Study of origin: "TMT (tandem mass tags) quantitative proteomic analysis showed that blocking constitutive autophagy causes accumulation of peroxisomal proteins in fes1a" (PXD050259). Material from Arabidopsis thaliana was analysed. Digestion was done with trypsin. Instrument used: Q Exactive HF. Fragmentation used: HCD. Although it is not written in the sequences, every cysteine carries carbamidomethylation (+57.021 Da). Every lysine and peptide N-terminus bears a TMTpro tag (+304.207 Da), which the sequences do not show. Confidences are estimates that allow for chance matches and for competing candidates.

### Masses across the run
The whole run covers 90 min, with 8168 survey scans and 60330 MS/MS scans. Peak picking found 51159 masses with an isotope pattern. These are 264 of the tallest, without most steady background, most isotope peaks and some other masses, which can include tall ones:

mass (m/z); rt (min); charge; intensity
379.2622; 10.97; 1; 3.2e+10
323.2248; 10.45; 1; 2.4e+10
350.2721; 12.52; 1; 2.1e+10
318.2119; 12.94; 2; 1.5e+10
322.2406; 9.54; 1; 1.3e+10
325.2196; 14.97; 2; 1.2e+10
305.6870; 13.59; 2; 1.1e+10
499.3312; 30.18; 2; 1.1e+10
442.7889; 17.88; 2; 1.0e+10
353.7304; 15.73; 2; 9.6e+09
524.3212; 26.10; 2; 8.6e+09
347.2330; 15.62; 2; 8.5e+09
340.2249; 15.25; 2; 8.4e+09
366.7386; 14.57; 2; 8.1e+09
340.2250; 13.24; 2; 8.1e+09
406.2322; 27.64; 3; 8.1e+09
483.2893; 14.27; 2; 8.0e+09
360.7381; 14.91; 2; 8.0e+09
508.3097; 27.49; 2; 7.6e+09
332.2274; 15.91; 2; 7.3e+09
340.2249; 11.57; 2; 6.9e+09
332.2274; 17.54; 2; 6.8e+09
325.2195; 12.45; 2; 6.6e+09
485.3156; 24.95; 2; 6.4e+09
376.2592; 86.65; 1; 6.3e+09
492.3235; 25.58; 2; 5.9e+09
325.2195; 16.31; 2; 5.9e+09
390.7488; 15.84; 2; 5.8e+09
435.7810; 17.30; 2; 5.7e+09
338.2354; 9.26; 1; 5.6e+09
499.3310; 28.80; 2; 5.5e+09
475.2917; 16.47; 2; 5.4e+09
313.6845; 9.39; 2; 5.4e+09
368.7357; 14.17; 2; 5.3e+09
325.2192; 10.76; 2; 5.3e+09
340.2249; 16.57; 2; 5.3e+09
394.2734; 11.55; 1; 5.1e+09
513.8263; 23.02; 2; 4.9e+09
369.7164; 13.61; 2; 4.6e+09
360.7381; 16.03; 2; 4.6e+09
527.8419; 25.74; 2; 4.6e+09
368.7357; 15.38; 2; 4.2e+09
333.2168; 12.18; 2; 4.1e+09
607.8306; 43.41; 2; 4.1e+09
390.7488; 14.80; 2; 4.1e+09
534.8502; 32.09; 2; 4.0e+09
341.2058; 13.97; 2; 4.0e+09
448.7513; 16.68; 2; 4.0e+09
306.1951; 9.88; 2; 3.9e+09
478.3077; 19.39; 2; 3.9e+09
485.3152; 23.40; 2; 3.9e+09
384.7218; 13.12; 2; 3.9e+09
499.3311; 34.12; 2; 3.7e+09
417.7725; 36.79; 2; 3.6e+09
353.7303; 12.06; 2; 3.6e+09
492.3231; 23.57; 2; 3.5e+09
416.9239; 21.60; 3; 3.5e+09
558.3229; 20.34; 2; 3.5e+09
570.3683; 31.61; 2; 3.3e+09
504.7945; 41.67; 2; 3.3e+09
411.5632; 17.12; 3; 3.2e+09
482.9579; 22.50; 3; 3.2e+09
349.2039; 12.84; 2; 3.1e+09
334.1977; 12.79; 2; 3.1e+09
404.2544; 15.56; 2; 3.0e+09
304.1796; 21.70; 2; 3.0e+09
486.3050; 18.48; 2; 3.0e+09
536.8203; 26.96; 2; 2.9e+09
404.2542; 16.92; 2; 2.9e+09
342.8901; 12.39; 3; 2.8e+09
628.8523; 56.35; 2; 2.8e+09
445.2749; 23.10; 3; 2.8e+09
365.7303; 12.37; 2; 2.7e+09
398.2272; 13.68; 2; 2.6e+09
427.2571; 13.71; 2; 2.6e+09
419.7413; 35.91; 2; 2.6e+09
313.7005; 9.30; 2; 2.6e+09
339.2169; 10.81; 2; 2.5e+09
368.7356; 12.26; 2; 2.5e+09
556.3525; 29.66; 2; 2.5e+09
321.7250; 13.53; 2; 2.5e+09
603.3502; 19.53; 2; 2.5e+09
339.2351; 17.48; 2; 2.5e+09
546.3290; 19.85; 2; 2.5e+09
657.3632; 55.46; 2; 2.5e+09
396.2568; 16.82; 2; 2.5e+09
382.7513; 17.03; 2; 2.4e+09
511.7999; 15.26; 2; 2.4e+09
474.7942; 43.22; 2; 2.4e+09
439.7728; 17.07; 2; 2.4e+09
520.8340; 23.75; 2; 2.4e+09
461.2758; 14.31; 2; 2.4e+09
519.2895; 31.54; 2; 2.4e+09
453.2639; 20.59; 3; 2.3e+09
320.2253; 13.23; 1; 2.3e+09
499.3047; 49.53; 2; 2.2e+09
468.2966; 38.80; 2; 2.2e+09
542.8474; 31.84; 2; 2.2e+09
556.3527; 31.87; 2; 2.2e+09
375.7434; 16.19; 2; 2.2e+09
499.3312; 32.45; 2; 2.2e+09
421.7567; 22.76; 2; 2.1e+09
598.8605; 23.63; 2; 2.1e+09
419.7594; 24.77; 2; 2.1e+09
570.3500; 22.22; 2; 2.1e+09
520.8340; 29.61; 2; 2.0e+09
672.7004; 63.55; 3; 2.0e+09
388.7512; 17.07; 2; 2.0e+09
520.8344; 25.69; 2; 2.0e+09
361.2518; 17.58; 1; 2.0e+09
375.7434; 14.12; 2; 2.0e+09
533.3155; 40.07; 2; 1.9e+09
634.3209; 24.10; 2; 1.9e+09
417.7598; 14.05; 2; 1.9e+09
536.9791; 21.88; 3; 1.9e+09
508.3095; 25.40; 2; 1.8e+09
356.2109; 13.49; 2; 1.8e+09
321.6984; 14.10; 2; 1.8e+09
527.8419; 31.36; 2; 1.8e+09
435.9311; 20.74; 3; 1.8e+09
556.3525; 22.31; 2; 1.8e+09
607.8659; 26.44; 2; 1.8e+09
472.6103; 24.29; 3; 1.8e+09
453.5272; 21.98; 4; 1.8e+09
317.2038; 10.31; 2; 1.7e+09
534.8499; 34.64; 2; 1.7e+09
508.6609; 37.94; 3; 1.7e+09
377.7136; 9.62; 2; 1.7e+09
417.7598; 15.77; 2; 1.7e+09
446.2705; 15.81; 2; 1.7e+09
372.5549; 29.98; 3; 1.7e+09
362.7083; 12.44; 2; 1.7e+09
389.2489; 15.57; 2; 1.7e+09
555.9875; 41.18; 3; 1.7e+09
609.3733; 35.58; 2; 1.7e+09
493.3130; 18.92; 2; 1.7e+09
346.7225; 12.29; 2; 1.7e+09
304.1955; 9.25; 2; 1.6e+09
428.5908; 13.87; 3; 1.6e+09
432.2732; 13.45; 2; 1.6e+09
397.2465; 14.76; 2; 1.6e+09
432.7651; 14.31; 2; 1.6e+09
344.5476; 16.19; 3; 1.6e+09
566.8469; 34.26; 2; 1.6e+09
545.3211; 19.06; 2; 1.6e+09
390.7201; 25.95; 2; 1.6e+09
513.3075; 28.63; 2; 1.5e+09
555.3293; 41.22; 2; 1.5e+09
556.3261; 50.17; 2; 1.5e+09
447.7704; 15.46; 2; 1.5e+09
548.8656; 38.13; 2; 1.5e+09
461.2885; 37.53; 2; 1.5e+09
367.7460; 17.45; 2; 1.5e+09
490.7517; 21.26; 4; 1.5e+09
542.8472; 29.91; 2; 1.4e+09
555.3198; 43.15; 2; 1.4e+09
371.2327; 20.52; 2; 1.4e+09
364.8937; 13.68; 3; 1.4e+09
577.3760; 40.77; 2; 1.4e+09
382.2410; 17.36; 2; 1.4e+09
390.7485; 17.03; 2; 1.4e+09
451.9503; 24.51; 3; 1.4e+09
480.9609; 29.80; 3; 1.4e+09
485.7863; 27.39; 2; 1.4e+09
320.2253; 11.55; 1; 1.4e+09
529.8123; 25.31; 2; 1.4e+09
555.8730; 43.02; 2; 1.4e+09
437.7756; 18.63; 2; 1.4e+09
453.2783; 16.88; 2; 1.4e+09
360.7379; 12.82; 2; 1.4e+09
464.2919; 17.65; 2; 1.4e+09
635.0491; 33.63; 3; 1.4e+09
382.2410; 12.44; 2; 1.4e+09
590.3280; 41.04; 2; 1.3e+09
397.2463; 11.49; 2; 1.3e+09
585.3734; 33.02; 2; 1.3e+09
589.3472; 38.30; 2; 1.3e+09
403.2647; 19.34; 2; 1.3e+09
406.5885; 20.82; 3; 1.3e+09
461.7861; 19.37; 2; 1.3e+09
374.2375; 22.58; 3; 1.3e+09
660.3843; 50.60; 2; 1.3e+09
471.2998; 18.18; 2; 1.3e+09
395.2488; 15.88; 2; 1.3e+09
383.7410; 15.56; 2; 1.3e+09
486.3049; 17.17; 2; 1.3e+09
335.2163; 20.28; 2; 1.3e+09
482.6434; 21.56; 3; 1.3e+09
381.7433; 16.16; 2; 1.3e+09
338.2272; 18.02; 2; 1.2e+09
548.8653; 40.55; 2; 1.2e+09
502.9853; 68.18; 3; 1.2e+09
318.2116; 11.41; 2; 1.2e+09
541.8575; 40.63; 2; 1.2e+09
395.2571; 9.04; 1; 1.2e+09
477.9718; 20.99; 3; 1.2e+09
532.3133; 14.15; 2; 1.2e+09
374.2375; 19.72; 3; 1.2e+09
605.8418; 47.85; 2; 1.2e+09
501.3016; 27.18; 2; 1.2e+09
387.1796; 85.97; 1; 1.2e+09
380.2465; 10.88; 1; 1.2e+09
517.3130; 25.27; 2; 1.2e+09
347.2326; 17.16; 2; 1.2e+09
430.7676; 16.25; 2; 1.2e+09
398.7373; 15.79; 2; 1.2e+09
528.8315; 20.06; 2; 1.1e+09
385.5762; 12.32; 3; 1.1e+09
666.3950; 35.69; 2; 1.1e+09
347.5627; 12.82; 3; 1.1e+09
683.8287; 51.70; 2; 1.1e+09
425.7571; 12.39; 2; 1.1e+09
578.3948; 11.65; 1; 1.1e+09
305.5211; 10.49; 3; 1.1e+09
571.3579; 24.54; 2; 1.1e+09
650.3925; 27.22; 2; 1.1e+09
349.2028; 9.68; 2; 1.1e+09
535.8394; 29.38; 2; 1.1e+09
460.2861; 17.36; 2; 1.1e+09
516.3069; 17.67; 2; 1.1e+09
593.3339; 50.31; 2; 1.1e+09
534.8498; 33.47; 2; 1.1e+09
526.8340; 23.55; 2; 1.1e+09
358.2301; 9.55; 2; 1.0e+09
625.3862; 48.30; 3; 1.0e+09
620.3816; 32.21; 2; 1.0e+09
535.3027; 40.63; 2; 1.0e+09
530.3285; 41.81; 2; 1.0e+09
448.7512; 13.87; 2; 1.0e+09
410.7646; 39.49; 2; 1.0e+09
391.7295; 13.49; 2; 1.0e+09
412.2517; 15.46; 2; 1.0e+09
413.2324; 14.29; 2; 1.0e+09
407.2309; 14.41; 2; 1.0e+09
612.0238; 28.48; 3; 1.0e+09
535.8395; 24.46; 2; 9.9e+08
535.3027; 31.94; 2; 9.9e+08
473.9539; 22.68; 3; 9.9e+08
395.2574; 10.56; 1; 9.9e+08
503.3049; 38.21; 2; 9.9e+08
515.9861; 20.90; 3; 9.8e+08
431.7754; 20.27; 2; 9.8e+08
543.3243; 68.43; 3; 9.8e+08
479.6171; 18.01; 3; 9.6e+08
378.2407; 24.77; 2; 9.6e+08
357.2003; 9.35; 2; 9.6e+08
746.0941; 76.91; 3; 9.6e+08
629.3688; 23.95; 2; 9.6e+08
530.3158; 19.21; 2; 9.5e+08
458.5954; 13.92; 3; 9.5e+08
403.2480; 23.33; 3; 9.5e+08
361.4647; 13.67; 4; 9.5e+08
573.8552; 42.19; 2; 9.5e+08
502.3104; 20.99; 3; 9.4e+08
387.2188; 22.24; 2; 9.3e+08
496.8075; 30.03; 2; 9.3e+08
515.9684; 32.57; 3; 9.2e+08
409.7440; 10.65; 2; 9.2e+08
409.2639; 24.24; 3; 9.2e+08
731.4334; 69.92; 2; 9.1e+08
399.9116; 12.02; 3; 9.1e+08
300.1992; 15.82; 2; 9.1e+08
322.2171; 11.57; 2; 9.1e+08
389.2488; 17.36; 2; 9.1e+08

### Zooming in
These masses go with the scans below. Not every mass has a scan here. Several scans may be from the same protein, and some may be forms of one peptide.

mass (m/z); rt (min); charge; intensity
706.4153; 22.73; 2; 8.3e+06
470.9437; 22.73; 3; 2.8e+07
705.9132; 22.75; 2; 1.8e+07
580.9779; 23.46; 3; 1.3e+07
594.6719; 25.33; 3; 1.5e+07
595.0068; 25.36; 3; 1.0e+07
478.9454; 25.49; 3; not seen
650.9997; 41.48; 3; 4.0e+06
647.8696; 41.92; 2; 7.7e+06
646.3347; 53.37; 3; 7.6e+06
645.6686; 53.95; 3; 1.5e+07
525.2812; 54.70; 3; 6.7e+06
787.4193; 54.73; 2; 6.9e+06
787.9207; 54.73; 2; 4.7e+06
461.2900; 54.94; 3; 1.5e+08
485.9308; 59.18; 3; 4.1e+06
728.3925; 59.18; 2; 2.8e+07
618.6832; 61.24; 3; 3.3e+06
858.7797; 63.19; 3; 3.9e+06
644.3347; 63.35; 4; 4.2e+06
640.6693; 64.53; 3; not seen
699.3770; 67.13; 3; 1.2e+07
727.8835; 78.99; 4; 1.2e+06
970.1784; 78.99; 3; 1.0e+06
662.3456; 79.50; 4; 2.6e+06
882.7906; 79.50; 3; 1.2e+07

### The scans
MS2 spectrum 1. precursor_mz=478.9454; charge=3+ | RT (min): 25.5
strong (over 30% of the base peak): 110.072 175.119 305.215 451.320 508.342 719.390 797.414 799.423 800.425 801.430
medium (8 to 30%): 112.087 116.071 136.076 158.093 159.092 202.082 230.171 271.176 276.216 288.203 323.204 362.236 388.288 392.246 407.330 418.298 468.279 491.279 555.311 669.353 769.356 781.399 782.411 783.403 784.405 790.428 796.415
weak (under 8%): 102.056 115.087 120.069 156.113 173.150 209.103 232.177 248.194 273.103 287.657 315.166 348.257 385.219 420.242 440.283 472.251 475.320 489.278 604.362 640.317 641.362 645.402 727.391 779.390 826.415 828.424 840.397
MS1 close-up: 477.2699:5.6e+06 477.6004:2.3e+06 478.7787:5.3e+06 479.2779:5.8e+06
Rank 1: LGEDAHGK [99%]
Fragment annotation: 102.056 imm. E; 110.072 imm. H; 305.215 intact tag; 323.204 y3++; 418.298 b1+; 451.320 y1+; 475.320 b2+; 508.342 y2+; 604.362 b3+; 645.402 y3+; 719.390 b4+; 790.428 b5+

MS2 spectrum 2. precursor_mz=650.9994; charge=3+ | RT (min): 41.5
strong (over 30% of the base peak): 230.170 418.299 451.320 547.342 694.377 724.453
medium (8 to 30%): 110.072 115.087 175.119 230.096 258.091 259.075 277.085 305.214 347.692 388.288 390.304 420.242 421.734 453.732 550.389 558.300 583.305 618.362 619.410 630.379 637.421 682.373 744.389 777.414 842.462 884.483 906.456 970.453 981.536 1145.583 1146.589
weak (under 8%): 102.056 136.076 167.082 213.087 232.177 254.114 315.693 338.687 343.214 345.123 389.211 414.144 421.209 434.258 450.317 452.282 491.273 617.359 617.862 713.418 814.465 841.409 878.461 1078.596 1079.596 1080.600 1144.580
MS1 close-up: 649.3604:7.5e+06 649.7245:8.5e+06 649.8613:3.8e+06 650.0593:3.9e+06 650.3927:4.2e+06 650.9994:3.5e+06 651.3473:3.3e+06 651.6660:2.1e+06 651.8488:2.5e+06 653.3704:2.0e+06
Rank 1: LEM(+15.99)M(+15.99)EPCSSVK [99%]
Fragment annotation: 102.056 imm. E; 230.096 internal PC-CO; 258.091 internal PC; 259.075 internal EM(+15.99)-H2O; 277.085 internal EM(+15.99); 305.214 intact tag; 345.123 internal PCS; 390.304 a1+; 418.299 b1+; 451.320 y1+; 491.273 y6++; 547.342 b2+; 550.389 y2+; 619.410 y3-H2O+; 630.379 b3-CH4SO+; 637.421 y3+; 694.377 b3+; 724.453 y4+; 777.414 b4-CH4SO+; 841.409 b4+; 884.483 y5+; 906.456 b5-CH4SO+; 970.453 b5+; 981.536 y6+

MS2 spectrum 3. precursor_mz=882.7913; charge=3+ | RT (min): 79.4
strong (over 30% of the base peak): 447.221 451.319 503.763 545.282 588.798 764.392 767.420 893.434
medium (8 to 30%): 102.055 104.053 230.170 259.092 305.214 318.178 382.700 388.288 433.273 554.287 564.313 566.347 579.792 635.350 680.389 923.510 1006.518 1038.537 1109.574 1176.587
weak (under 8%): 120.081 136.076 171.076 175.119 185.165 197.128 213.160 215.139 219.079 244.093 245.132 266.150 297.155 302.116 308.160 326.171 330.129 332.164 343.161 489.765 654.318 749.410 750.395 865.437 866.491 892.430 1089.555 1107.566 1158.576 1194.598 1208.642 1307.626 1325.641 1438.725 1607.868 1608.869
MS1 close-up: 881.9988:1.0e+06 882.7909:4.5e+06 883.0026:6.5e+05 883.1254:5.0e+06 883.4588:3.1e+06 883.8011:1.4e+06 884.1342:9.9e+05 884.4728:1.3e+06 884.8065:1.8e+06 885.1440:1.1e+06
Rank 1: QMAEEITSMLVADGVSNDK [99%]
Fragment annotation: 102.055 imm. E; 104.053 imm. M; 185.165 internal LV-CO; 197.128 internal IT-H2O; 213.160 internal LV; 215.139 internal IT; 219.079 internal SM; 244.093 internal ADG; 245.132 internal ML; 259.092 internal EE; 305.214 intact tag; 330.129 internal AEE; 332.164 internal SML; 343.161 internal VADG; 433.273 b1+; 451.319 y1+; 564.313 b2+; 566.347 y2+; 635.350 b3+; 680.389 y3+; 749.410 y4-H2O+; 750.395 y4-NH3+; 764.392 b4+; 767.420 y4+; 865.437 a5+; 866.491 y5+; 893.434 b5+; 923.510 y6+; 1006.518 b6+; 1038.537 y7+; 1089.555 b7-H2O+; 1107.566 b7+; 1109.574 y8+; 1176.587 b8-H2O+; 1194.598 b8+; 1208.642 y9+; 1307.626 b9-H2O+; 1325.641 b9+; 1438.725 b10+

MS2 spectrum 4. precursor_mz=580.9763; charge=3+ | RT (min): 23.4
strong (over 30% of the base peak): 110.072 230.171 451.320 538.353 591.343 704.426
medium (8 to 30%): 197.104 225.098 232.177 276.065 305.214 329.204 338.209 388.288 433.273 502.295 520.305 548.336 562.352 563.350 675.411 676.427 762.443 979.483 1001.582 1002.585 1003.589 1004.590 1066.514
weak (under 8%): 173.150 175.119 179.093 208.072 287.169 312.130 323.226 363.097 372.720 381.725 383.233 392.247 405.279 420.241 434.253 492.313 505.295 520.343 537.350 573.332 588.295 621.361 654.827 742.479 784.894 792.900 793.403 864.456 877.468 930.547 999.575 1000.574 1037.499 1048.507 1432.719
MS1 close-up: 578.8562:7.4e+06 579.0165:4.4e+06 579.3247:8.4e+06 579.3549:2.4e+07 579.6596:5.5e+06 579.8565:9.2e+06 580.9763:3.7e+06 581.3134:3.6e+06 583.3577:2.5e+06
Rank 1: QSALCDSHSK [99%]
Fragment annotation: 110.072 imm. H; 197.104 internal SH-CO; 225.098 internal SH; 276.065 internal CD; 305.214 intact tag; 312.130 internal SHS; 329.204 y3-H2O++; 338.209 y3++; 363.097 internal CDS; 372.720 y4-H2O++; 381.725 y4++; 405.279 a1+; 433.273 b1+; 451.320 y1+; 492.313 a2+; 502.295 b2-H2O+; 520.305 b2+; 520.343 y2-H2O+; 538.353 y2+; 563.350 a3+; 573.332 b3-H2O+; 591.343 b3+; 654.827 y9++; 675.411 y3+; 676.427 a4+; 704.426 b4+; 762.443 y4+; 864.456 b5+; 877.468 y5+; 979.483 b6+; 1037.499 y6+; 1048.507 b7-H2O+; 1066.514 b7+

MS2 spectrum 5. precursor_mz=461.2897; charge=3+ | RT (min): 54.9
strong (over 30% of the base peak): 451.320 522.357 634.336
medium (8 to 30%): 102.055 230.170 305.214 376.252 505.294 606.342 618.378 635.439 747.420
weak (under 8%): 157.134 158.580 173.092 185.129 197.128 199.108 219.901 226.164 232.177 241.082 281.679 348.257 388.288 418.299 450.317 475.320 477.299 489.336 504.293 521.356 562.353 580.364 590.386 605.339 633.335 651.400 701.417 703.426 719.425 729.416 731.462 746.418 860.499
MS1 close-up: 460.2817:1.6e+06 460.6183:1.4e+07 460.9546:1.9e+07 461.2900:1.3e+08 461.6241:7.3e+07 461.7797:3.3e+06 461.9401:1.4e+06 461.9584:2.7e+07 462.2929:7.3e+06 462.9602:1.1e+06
Rank 1: AEEILAK [99%]
Fragment annotation: 102.055 imm. E; 157.134 internal LA-CO; 185.129 internal LA; 226.164 y1++; 305.214 intact tag; 348.257 a1+; 376.252 b1+; 451.320 y1+; 477.299 a2+; 505.294 b2+; 522.357 y2+; 606.342 a3+; 634.336 b3+; 635.439 y3+; 719.425 a4+; 729.416 b4-H2O+; 747.420 b4+; 860.499 b5+

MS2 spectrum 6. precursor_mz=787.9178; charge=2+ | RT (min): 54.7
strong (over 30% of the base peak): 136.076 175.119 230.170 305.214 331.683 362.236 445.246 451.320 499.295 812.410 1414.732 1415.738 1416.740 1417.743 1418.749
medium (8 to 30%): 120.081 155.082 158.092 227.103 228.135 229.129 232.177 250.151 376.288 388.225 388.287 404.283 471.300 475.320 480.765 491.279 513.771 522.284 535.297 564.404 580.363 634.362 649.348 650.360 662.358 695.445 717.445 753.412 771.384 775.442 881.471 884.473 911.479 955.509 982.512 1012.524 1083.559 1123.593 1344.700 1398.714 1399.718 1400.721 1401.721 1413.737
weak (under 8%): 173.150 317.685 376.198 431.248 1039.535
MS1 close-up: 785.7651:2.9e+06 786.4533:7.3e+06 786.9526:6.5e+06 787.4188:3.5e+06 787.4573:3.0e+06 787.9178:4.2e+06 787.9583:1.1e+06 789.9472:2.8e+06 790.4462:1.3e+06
Rank 1: GETGYVQAAFAR selected as M+1 [99%]
Fragment annotation: 120.081 imm. F; 136.076 imm. Y; 158.092 y1-NH3+; 175.119 y1+; 229.129 y2-NH3+; 305.214 intact tag; 362.236 b1+; 376.198 y3-NH3+; 491.279 b2+; 535.297 y5+; 649.348 b4+; 812.410 b5+; 911.479 b6+; 982.512 y9+; 1039.535 b7+; 1083.559 y10+; 1399.718 b11+; 1400.721 b11+ isotope; 1401.721 b11+ 2nd isotope

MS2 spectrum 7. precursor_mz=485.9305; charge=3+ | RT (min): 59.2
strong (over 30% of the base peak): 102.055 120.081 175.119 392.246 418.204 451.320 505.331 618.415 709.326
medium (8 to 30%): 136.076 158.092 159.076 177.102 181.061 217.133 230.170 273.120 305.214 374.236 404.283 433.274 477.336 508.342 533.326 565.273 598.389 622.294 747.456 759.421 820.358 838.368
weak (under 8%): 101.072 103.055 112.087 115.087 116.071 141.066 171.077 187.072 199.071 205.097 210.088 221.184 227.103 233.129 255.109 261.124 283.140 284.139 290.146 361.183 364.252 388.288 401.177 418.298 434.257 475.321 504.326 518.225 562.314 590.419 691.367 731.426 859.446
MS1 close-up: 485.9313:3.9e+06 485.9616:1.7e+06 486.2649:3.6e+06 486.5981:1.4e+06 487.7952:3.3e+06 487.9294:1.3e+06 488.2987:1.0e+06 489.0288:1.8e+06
Rank 1: SLIESGFGADR [99%]
Fragment annotation: 102.055 imm. E; 112.087 imm. R-NH3; 120.081 imm. F; 158.092 y1-NH3+; 159.076 internal AD-CO; 175.119 y1+; 177.102 internal GF-CO; 187.072 internal AD; 205.097 internal GF; 273.120 y2-NH3+; 283.140 y5++; 290.146 y2+; 305.214 intact tag; 361.183 y3+; 364.252 a1+; 392.246 b1+; 401.177 y4-NH3+; 418.204 y4+; 477.336 a2+; 505.331 b2+; 565.273 y5+; 590.419 a3+; 618.415 b3+; 622.294 y6+; 709.326 y7+; 747.456 b4+; 820.358 y8-H2O+; 838.368 y8+

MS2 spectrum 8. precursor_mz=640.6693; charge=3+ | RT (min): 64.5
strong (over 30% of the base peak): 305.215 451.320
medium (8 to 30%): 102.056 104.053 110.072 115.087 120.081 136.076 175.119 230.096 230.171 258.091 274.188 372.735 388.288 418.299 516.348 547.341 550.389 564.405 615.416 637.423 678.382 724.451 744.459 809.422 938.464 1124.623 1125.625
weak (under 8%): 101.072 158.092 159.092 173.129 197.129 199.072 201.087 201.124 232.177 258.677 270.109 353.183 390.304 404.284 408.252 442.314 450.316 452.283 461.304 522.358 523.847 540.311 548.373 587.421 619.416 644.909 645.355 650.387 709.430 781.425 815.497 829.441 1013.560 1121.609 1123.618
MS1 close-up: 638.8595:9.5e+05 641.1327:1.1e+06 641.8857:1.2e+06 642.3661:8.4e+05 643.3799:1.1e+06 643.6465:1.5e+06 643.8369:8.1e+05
Rank 1: LEMMEPCSSVK selected as M+1 [99%]
Fragment annotation: 102.056 imm. E; 104.053 imm. M; 305.215 intact tag; 390.304 a1+; 418.299 b1+; 451.320 y1+; 547.341 b2+; 550.389 y2+; 619.416 y3-H2O+; 637.423 y3+; 650.387 a3+; 678.382 b3+; 724.451 y4+; 781.425 a4+; 809.422 b4+; 938.464 b5+

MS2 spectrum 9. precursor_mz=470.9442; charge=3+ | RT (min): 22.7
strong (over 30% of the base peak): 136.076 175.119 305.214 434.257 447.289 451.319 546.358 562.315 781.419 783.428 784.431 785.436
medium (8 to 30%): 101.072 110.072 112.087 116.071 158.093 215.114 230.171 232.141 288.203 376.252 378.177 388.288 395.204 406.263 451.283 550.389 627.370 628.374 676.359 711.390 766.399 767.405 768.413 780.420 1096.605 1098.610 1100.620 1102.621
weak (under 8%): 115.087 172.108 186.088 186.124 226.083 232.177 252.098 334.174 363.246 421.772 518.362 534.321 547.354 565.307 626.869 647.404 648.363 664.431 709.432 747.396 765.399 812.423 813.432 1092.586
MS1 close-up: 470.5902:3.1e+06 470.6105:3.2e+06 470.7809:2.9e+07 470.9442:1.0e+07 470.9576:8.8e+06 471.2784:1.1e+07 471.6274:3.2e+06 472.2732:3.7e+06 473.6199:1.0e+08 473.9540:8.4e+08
Rank 1: EQNANVK [99%]
Fragment annotation: 101.072 imm. Q; 305.214 intact tag; 406.263 a1+; 434.257 b1+; 451.319 y1+; 534.321 a2+; 550.389 y2+; 562.315 b2+; 647.404 y3-NH3+; 648.363 a3+; 664.431 y3+; 676.359 b3+; 747.396 b4+

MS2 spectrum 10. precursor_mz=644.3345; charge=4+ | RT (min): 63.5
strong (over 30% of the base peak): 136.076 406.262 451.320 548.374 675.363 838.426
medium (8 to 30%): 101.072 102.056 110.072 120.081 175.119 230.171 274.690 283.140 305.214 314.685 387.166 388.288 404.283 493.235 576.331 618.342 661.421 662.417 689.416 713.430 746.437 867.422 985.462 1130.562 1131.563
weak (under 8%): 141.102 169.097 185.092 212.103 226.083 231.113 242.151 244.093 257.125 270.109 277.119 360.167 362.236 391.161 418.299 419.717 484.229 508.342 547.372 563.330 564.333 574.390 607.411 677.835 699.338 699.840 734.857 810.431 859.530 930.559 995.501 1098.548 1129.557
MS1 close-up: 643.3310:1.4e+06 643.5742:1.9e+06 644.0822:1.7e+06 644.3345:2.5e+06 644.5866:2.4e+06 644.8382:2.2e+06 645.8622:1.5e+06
Rank 1: TPN(+0.98)GYM(+15.99)LQQFENPANPK [98%]
Fragment annotation: 101.072 imm. Q; 102.056 imm. E; 120.081 imm. F; 136.076 imm. Y; 141.102 internal PA-CO; 169.097 internal PA; 212.103 internal NP; 226.083 internal EN-H2O; 242.151 internal LQ; 244.093 internal EN; 257.125 internal QQ; 270.109 internal PN(+0.98)G; 274.690 y2++; 277.119 internal FE; 283.140 internal NPA; 305.214 intact tag; 391.161 internal FEN; 406.262 b1+; 451.320 y1+; 548.374 y2+; 618.342 b3+; 662.417 y3+; 675.363 b4+; 810.431 a5+; 838.426 b5+; 985.462 b6+; 1098.548 b7+

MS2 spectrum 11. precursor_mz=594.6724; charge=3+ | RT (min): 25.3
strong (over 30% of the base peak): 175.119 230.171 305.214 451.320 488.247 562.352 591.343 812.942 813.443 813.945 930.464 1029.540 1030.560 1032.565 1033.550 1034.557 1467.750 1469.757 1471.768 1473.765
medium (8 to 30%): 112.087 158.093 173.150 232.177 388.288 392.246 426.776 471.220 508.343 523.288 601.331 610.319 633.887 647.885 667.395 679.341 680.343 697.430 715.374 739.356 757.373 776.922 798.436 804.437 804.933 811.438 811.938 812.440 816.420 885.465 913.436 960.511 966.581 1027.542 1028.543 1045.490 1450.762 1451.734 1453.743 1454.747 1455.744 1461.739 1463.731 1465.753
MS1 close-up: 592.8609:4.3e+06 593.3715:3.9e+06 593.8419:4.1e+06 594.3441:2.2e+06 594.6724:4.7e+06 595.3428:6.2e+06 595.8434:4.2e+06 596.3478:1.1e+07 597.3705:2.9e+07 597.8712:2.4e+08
Rank 1: KDNTNLPSER [99%]
Fragment annotation: 112.087 imm. R-NH3; 158.093 y1-NH3+; 175.119 y1+; 305.214 intact tag; 426.776 b2++; 471.220 y4-NH3+; 488.247 y4+; 591.343 b5++; 601.331 y5+; 647.885 b6++; 715.374 y6+; 816.420 y7+; 913.436 y8-NH3+; 930.464 y8+; 966.581 b3+; 1045.490 y9+

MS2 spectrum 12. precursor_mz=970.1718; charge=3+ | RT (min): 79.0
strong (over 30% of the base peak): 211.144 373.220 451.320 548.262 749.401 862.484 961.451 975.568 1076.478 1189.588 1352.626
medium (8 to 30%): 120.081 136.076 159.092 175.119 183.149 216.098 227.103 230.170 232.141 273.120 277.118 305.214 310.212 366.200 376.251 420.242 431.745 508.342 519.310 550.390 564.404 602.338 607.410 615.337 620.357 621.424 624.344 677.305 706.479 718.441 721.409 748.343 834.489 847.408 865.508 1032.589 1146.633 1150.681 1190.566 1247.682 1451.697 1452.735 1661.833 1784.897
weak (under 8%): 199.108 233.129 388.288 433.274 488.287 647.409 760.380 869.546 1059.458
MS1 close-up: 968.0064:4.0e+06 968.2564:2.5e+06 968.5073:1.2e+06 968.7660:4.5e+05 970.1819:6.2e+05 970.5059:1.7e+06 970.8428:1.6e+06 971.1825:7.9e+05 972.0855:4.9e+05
Rank 1: DVTELIGNTPLVYLN(+0.98)NVAEGCVGR [95%]
Fragment annotation: 136.076 imm. Y; 175.119 y1+; 183.149 internal PL-CO; 199.108 internal TP; 211.144 internal PL; 216.098 internal NT; 232.141 y2+; 273.120 internal GNT; 305.214 intact tag; 310.212 internal PLV; 420.242 b1+; 519.310 b2+; 548.262 y5+; 620.357 b3+; 677.305 y6+; 721.409 a4+; 748.343 y7+; 749.401 b4+; 834.489 a5+; 847.408 y8+; 862.484 b5+; 961.451 y9+; 975.568 b6+; 1032.589 b7+; 1059.458 y10-NH3+; 1076.478 y10+; 1146.633 b8+; 1247.682 b9+; 1352.626 y12+; 1451.697 y13+; 1661.833 y15+

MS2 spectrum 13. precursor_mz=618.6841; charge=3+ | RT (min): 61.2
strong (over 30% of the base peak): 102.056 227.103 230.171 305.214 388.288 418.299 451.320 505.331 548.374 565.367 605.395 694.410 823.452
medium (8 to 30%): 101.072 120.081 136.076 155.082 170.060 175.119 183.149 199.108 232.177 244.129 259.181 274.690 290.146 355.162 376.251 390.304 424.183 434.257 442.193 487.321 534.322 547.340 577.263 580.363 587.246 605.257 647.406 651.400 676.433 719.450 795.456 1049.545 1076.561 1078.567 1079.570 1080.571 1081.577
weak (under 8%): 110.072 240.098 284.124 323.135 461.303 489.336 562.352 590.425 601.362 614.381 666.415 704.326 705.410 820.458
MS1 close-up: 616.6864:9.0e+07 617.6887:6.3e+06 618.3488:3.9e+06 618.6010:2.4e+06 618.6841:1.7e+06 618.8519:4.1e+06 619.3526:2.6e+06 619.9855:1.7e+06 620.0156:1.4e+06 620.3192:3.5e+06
Rank 1: LFEEPEQAGPK selected as M+1 [99%]
Fragment annotation: 101.072 imm. Q; 102.056 imm. E; 120.081 imm. F; 155.082 internal GP; 199.108 internal EP-CO; 227.103 internal EP; 274.690 y2++; 305.214 intact tag; 355.162 internal PEQ; 390.304 a1+; 418.299 b1+; 451.320 y1+; 548.374 y2+; 565.367 b2+; 605.395 y3+; 666.415 a3+; 676.433 y4+; 694.410 b3+; 795.456 a4+; 823.452 b4+; 1049.545 b6+

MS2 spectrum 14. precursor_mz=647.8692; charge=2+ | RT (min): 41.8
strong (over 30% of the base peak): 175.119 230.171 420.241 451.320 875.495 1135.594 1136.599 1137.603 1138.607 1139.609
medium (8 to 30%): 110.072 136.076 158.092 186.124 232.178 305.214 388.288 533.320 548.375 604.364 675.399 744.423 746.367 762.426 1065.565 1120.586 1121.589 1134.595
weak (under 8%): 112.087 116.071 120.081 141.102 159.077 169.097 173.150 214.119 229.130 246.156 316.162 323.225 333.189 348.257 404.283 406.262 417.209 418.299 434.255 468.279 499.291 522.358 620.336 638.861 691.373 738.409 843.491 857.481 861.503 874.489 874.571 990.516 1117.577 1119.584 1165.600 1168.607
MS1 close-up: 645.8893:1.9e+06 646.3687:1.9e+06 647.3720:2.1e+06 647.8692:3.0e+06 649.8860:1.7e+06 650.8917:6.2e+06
Rank 1: DLAASVTSAR [99%]
Fragment annotation: 112.087 imm. R-NH3; 158.092 y1-NH3+; 175.119 y1+; 229.130 y2-NH3+; 246.156 y2+; 305.214 intact tag; 316.162 y3-NH3+; 333.189 y3+; 417.209 y4-NH3+; 420.241 b1+; 533.320 b2+; 604.364 b3+; 620.336 y6+; 638.861 p-H2O++; 675.399 b4+; 691.373 y7+; 744.423 b5-H2O+; 762.426 b5+; 843.491 b6-H2O+; 857.481 y9-H2O+; 861.503 b6+; 875.495 y9+

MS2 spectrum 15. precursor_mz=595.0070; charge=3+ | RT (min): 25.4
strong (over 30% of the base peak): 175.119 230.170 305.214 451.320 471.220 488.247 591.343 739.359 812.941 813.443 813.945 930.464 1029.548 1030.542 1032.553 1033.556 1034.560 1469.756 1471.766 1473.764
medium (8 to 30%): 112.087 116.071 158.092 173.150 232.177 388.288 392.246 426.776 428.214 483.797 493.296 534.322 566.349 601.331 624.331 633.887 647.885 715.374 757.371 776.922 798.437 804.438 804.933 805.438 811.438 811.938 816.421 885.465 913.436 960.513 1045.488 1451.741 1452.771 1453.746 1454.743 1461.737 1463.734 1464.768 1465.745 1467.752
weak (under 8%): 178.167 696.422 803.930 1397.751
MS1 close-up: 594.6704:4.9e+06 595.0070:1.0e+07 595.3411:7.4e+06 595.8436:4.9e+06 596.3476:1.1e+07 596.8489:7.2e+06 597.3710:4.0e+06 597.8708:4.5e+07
Rank 1: KDNTNLPSER selected as M+1 [99%]
Fragment annotation: 112.087 imm. R-NH3; 158.092 y1-NH3+; 175.119 y1+; 305.214 intact tag; 426.776 b2++; 471.220 y4-NH3+; 483.797 b3++; 488.247 y4+; 534.322 b4++; 591.343 b5++; 601.331 y5+; 647.885 b6++; 715.374 y6+; 816.421 y7+; 913.436 y8-NH3+; 930.464 y8+; 1045.488 y9+

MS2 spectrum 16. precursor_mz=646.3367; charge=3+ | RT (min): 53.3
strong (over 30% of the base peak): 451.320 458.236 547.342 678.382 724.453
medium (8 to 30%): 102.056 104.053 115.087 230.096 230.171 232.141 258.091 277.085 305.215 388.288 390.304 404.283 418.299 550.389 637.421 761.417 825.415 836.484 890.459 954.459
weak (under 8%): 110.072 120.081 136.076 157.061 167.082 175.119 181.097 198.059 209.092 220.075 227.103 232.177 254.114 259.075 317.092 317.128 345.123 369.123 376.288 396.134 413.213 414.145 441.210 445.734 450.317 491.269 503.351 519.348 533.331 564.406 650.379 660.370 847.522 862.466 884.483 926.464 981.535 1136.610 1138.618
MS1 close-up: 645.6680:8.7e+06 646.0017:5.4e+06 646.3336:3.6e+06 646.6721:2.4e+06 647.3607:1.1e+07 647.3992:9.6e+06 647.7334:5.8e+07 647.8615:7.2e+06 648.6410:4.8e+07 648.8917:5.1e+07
Rank 1: LEMM(+15.99)EPCSSVK selected as M+2 [99%]
Fragment annotation: 102.056 imm. E; 104.053 imm. M; 209.092 internal EP-H2O; 227.103 internal EP; 230.096 internal PC-CO; 258.091 internal PC; 259.075 internal M(+15.99)E-H2O; 277.085 internal M(+15.99)E; 305.215 intact tag; 345.123 internal PCS; 390.304 a1+; 418.299 b1+; 451.320 y1+; 491.269 y6++; 519.348 a2+; 547.342 b2+; 550.389 y2+; 637.421 y3+; 660.370 b3-H2O+; 678.382 b3+; 724.453 y4+; 761.417 b4-CH4SO+; 825.415 b4+; 884.483 y5+; 890.459 b5-CH4SO+; 926.464 a5+; 954.459 b5+; 981.535 y6+

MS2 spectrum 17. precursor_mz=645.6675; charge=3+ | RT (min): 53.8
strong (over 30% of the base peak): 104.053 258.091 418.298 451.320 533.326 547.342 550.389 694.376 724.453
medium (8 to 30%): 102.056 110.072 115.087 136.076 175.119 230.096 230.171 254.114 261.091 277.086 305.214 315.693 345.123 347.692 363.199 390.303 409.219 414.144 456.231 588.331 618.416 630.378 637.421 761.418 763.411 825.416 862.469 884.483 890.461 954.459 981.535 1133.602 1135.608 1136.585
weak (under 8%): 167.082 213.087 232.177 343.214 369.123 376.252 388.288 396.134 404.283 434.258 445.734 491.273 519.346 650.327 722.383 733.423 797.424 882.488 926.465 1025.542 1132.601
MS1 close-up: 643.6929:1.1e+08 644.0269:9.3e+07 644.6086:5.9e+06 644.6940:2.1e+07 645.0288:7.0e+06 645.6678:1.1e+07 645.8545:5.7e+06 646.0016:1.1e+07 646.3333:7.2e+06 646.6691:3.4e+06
Against scan 2, the neutral mass is about 16.00 Da lighter. The peaks in common include scan 2's b3+, y1+, y2+, y3+, y4+, y5+, y6+ and y6++. Moved by the same mass: that scan's b4+ to 825.416, b5+ to 954.459.
Rank 1: LEM(+15.99)MEPCSSVK [99%]
Fragment annotation: 102.056 imm. E; 104.053 imm. M; 230.096 internal PC-CO; 258.091 internal PC; 261.091 internal ME; 277.086 internal EM(+15.99); 305.214 intact tag; 345.123 internal PCS; 390.303 a1+; 418.298 b1+; 451.320 y1+; 491.273 y6++; 519.346 a2+; 547.342 b2+; 550.389 y2+; 630.378 b3-CH4SO+; 637.421 y3+; 694.376 b3+; 724.453 y4+; 761.418 b4-CH4SO+; 797.424 a4+; 825.416 b4+; 884.483 y5+; 890.461 b5-CH4SO+; 926.465 a5+; 954.459 b5+; 981.535 y6+

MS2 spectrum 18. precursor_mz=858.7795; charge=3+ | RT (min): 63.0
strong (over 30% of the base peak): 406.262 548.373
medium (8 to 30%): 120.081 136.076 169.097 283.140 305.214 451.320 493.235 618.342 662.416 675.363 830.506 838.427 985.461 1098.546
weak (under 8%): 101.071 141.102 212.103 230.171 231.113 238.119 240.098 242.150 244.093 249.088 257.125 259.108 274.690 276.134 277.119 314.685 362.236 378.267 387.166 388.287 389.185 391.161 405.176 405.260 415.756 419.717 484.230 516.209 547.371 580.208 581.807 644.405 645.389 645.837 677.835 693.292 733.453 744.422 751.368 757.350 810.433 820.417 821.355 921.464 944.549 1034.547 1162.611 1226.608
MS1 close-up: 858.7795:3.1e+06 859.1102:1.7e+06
The same neutral mass as scan 10, at another charge and at about the same time. The peaks in common include that scan's b4+, b5+, b6+, b7+, y1+, y2+, y2++ and y3+.
Rank 1: TPN(+0.98)GYM(+15.99)LQQFENPANPK [98%]
Fragment annotation: 101.071 imm. Q; 120.081 imm. F; 136.076 imm. Y; 141.102 internal PA-CO; 169.097 internal PA; 212.103 internal NP; 242.150 internal LQ; 244.093 internal EN; 257.125 internal QQ; 259.108 internal FE-H2O; 274.690 y2++; 276.134 internal QF; 277.119 internal FE; 283.140 internal NPA; 305.214 intact tag; 378.267 a1+; 387.166 internal QFE-H2O; 389.185 internal M(+15.99)LQ; 391.161 internal FEN; 405.176 internal QFE; 406.262 b1+; 415.756 y5++; 451.320 y1+; 548.373 y2+; 580.208 internal PN(+0.98)GYM(+15.99); 618.342 b3+; 644.405 y3-H2O+; 645.389 y3-NH3+; 662.416 y3+; 675.363 b4+; 693.292 internal PN(+0.98)GYM(+15.99)L; 733.453 y4+; 810.433 a5+; 820.417 b5-H2O+; 830.506 y5+; 838.427 b5+; 921.464 b6-CH4SO+; 944.549 y6+; 985.461 b6+; 1034.547 b7-CH4SO+; 1098.546 b7+; 1162.611 b8-CH4SO+; 1226.608 b8+

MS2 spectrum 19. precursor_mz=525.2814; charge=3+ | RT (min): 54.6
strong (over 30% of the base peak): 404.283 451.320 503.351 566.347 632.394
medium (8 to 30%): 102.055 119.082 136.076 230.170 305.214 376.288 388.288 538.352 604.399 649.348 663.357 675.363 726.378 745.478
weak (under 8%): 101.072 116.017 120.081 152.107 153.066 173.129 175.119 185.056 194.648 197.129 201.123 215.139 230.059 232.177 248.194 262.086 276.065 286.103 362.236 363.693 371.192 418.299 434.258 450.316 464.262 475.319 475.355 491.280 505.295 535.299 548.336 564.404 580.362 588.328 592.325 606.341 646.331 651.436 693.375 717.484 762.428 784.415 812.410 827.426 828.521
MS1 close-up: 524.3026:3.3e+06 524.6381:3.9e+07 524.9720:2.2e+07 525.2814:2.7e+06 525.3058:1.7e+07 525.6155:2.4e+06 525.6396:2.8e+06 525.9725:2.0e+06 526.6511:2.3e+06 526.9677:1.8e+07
Rank 1: GETGYVQAAFAR [90%]
Fragment annotation: 101.072 imm. Q; 102.055 imm. E; 120.081 imm. F; 136.076 imm. Y; 175.119 y1+; 305.214 intact tag; 362.236 b1+; 464.262 y4+; 491.280 b2+; 535.299 y5+; 592.325 b3+; 646.331 y6-NH3+; 649.348 b4+; 663.357 y6+; 762.428 y7+; 784.415 a5+; 812.410 b5+

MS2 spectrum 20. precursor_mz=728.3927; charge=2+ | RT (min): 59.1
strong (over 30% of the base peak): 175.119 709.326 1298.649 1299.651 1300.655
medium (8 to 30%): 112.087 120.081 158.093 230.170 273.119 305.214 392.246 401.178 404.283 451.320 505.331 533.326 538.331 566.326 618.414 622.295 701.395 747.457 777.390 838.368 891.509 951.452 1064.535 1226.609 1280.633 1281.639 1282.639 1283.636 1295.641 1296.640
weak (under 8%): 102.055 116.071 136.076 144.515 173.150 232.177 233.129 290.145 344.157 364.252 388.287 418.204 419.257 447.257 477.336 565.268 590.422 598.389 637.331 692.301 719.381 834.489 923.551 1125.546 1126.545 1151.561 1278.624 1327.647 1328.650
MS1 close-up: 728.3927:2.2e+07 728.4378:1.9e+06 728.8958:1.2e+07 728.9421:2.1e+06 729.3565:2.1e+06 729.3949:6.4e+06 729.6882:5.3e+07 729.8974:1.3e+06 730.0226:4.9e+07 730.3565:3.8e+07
The same neutral mass as scan 7, at another charge and at about the same time. Shared peaks include scan 7's b4+, y1+, y2+, y4+, y5+, y6+, y7+ and y8+.
Rank 1: SLIESGFGADR [99%]
Fragment annotation: 102.055 imm. E; 112.087 imm. R-NH3; 120.081 imm. F; 158.093 y1-NH3+; 175.119 y1+; 273.119 y2-NH3+; 290.145 y2+; 305.214 intact tag; 344.157 y3-NH3+; 364.252 a1+; 392.246 b1+; 401.178 y4-NH3+; 418.204 y4+; 477.336 a2+; 505.331 b2+; 565.268 y5+; 590.422 a3+; 618.414 b3+; 622.295 y6+; 692.301 y7-NH3+; 709.326 y7+; 719.381 p-H2O++; 747.457 b4+; 834.489 b5+; 838.368 y8+; 891.509 b6+; 951.452 y9+; 1064.535 y10+

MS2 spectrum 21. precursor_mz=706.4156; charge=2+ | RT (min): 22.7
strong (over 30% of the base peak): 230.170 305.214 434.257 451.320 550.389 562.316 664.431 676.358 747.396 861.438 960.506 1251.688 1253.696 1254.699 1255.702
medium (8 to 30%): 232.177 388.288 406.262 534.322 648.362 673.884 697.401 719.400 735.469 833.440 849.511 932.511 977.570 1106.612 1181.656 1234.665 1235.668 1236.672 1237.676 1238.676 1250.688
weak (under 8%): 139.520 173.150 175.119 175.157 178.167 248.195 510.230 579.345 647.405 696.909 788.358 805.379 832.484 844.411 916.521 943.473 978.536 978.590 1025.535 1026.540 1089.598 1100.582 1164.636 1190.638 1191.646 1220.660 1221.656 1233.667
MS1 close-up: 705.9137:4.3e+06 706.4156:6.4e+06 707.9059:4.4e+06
Rank 1: EQNANVK selected as M+1 [99%]
Fragment annotation: 305.214 intact tag; 406.262 a1+; 434.257 b1+; 451.320 y1+; 534.322 a2+; 550.389 y2+; 562.316 b2+; 647.405 y3-NH3+; 648.362 a3+; 664.431 y3+; 676.358 b3+; 696.909 p-H2O++; 697.401 p-NH3++; 719.400 a4+; 735.469 y4+; 747.396 b4+; 832.484 y5-NH3+; 833.440 a5+; 844.411 b5-NH3+; 849.511 y5+; 861.438 b5+; 932.511 a6+; 943.473 b6-NH3+; 960.506 b6+; 977.570 y6+

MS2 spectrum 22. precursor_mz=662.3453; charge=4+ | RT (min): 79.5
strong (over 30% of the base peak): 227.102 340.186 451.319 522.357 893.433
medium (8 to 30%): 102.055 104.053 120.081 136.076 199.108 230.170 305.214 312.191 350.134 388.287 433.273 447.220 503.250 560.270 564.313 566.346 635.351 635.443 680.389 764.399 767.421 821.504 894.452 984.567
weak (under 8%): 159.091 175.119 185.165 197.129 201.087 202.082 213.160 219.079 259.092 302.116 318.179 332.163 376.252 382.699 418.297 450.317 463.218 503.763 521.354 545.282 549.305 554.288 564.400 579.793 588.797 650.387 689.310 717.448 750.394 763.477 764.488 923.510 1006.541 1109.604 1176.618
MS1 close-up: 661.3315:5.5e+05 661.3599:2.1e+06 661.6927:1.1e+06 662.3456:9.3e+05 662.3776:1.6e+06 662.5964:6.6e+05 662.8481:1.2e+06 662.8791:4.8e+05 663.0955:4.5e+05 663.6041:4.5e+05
The same neutral mass as scan 3, at another charge and at about the same time. The peaks in common include scan 3's b3+, b4+, b5+, y1+, y2+, y3+, y4+ and y6+.
Rank 1: QMAEEITSMLVADGVSNDK [99%]
Fragment annotation: 102.055 imm. E; 104.053 imm. M; 305.214 intact tag; 332.163 internal SML; 433.273 b1+; 451.319 y1+; 503.763 y16++++; 564.313 b2+; 566.346 y2+; 635.351 b3+; 680.389 y3+; 750.394 y4-NH3+; 764.399 b4+; 767.421 y4+; 893.433 b5+; 923.510 y6+

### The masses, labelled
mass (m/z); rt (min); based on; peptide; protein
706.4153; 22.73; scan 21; EQNANVK selected as M+1; OASA1
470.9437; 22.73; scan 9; EQNANVK; OASA1
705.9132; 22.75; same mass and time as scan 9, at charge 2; EQNANVK; OASA1
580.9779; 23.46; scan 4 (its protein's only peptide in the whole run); QSALCDSHSK; PP2AB1 (rests on one peptide)
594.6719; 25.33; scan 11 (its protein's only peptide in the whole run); KDNTNLPSER; Protein-lysine N-methyltransferase AT9943_LOCUS4789 (A0A7G2E4J1) (rests on one peptide)
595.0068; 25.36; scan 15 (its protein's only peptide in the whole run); KDNTNLPSER selected as M+1; Protein-lysine N-methyltransferase AT9943_LOCUS4789 (A0A7G2E4J1) (rests on one peptide)
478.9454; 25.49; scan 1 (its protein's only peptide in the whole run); LGEDAHGK; RBSK (rests on one peptide)
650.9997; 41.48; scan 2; LEM(+15.99)M(+15.99)EPCSSVK; OASA1 (or a close relative)
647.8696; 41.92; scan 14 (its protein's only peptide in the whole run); DLAASVTSAR; Neurofilament light protein (Q8L4Q6) (rests on one peptide)
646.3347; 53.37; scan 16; LEMM(+15.99)EPCSSVK selected as M+2; OASA1 (or a close relative)
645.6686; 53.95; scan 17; LEM(+15.99)MEPCSSVK; OASA1 (or a close relative)
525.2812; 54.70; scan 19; GETGYVQAAFAR; FNRL
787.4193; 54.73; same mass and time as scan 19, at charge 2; GETGYVQAAFAR; FNRL
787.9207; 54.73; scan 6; GETGYVQAAFAR selected as M+1; FNRL
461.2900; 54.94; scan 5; AEEILAK; OASA1 (or a close relative)
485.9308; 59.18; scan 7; SLIESGFGADR; FNRL
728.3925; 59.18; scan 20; SLIESGFGADR; FNRL
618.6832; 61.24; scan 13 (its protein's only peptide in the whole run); LFEEPEQAGPK selected as M+1; PP2AB1 (rests on one peptide)
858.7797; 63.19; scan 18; TPN(+0.98)GYM(+15.99)LQQFENPANPK; OASA1 (or a close relative)
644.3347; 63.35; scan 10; TPN(+0.98)GYM(+15.99)LQQFENPANPK; OASA1 (or a close relative)
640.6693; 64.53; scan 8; LEMMEPCSSVK selected as M+1; OASA1 (or a close relative)
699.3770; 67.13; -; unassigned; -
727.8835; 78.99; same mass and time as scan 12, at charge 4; DVTELIGNTPLVYLN(+0.98)NVAEGCVGR; OASA1
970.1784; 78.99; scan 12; DVTELIGNTPLVYLN(+0.98)NVAEGCVGR; OASA1
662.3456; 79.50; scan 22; QMAEEITSMLVADGVSNDK; FNRL
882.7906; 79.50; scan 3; QMAEEITSMLVADGVSNDK; FNRL

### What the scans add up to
- Scans 2, 5, 8, 9, 10, 12, 16, 17, 18 and 21: 5 peptides of Cysteine synthase 1 (OASA1, P47998). These scans cover residues 8-31, 36-46, 132-155 and 195-201 of its 322 residues. 3 of the peptides could also come from a close relative.
- Scans 3, 6, 7, 19, 20 and 22: 3 peptides of F9L1.8 protein (FNRL, Q9XI55). These scans cover residues 187-197, 242-253 and 272-290 of its 295 residues.
- Scans 4 and 13: 2 peptides of Serine/threonine protein phosphatase 2A 55 kDa regulatory subunit B alpha isoform (PP2AB1, Q38821). These scans cover residues 315-335 of its 513 residues.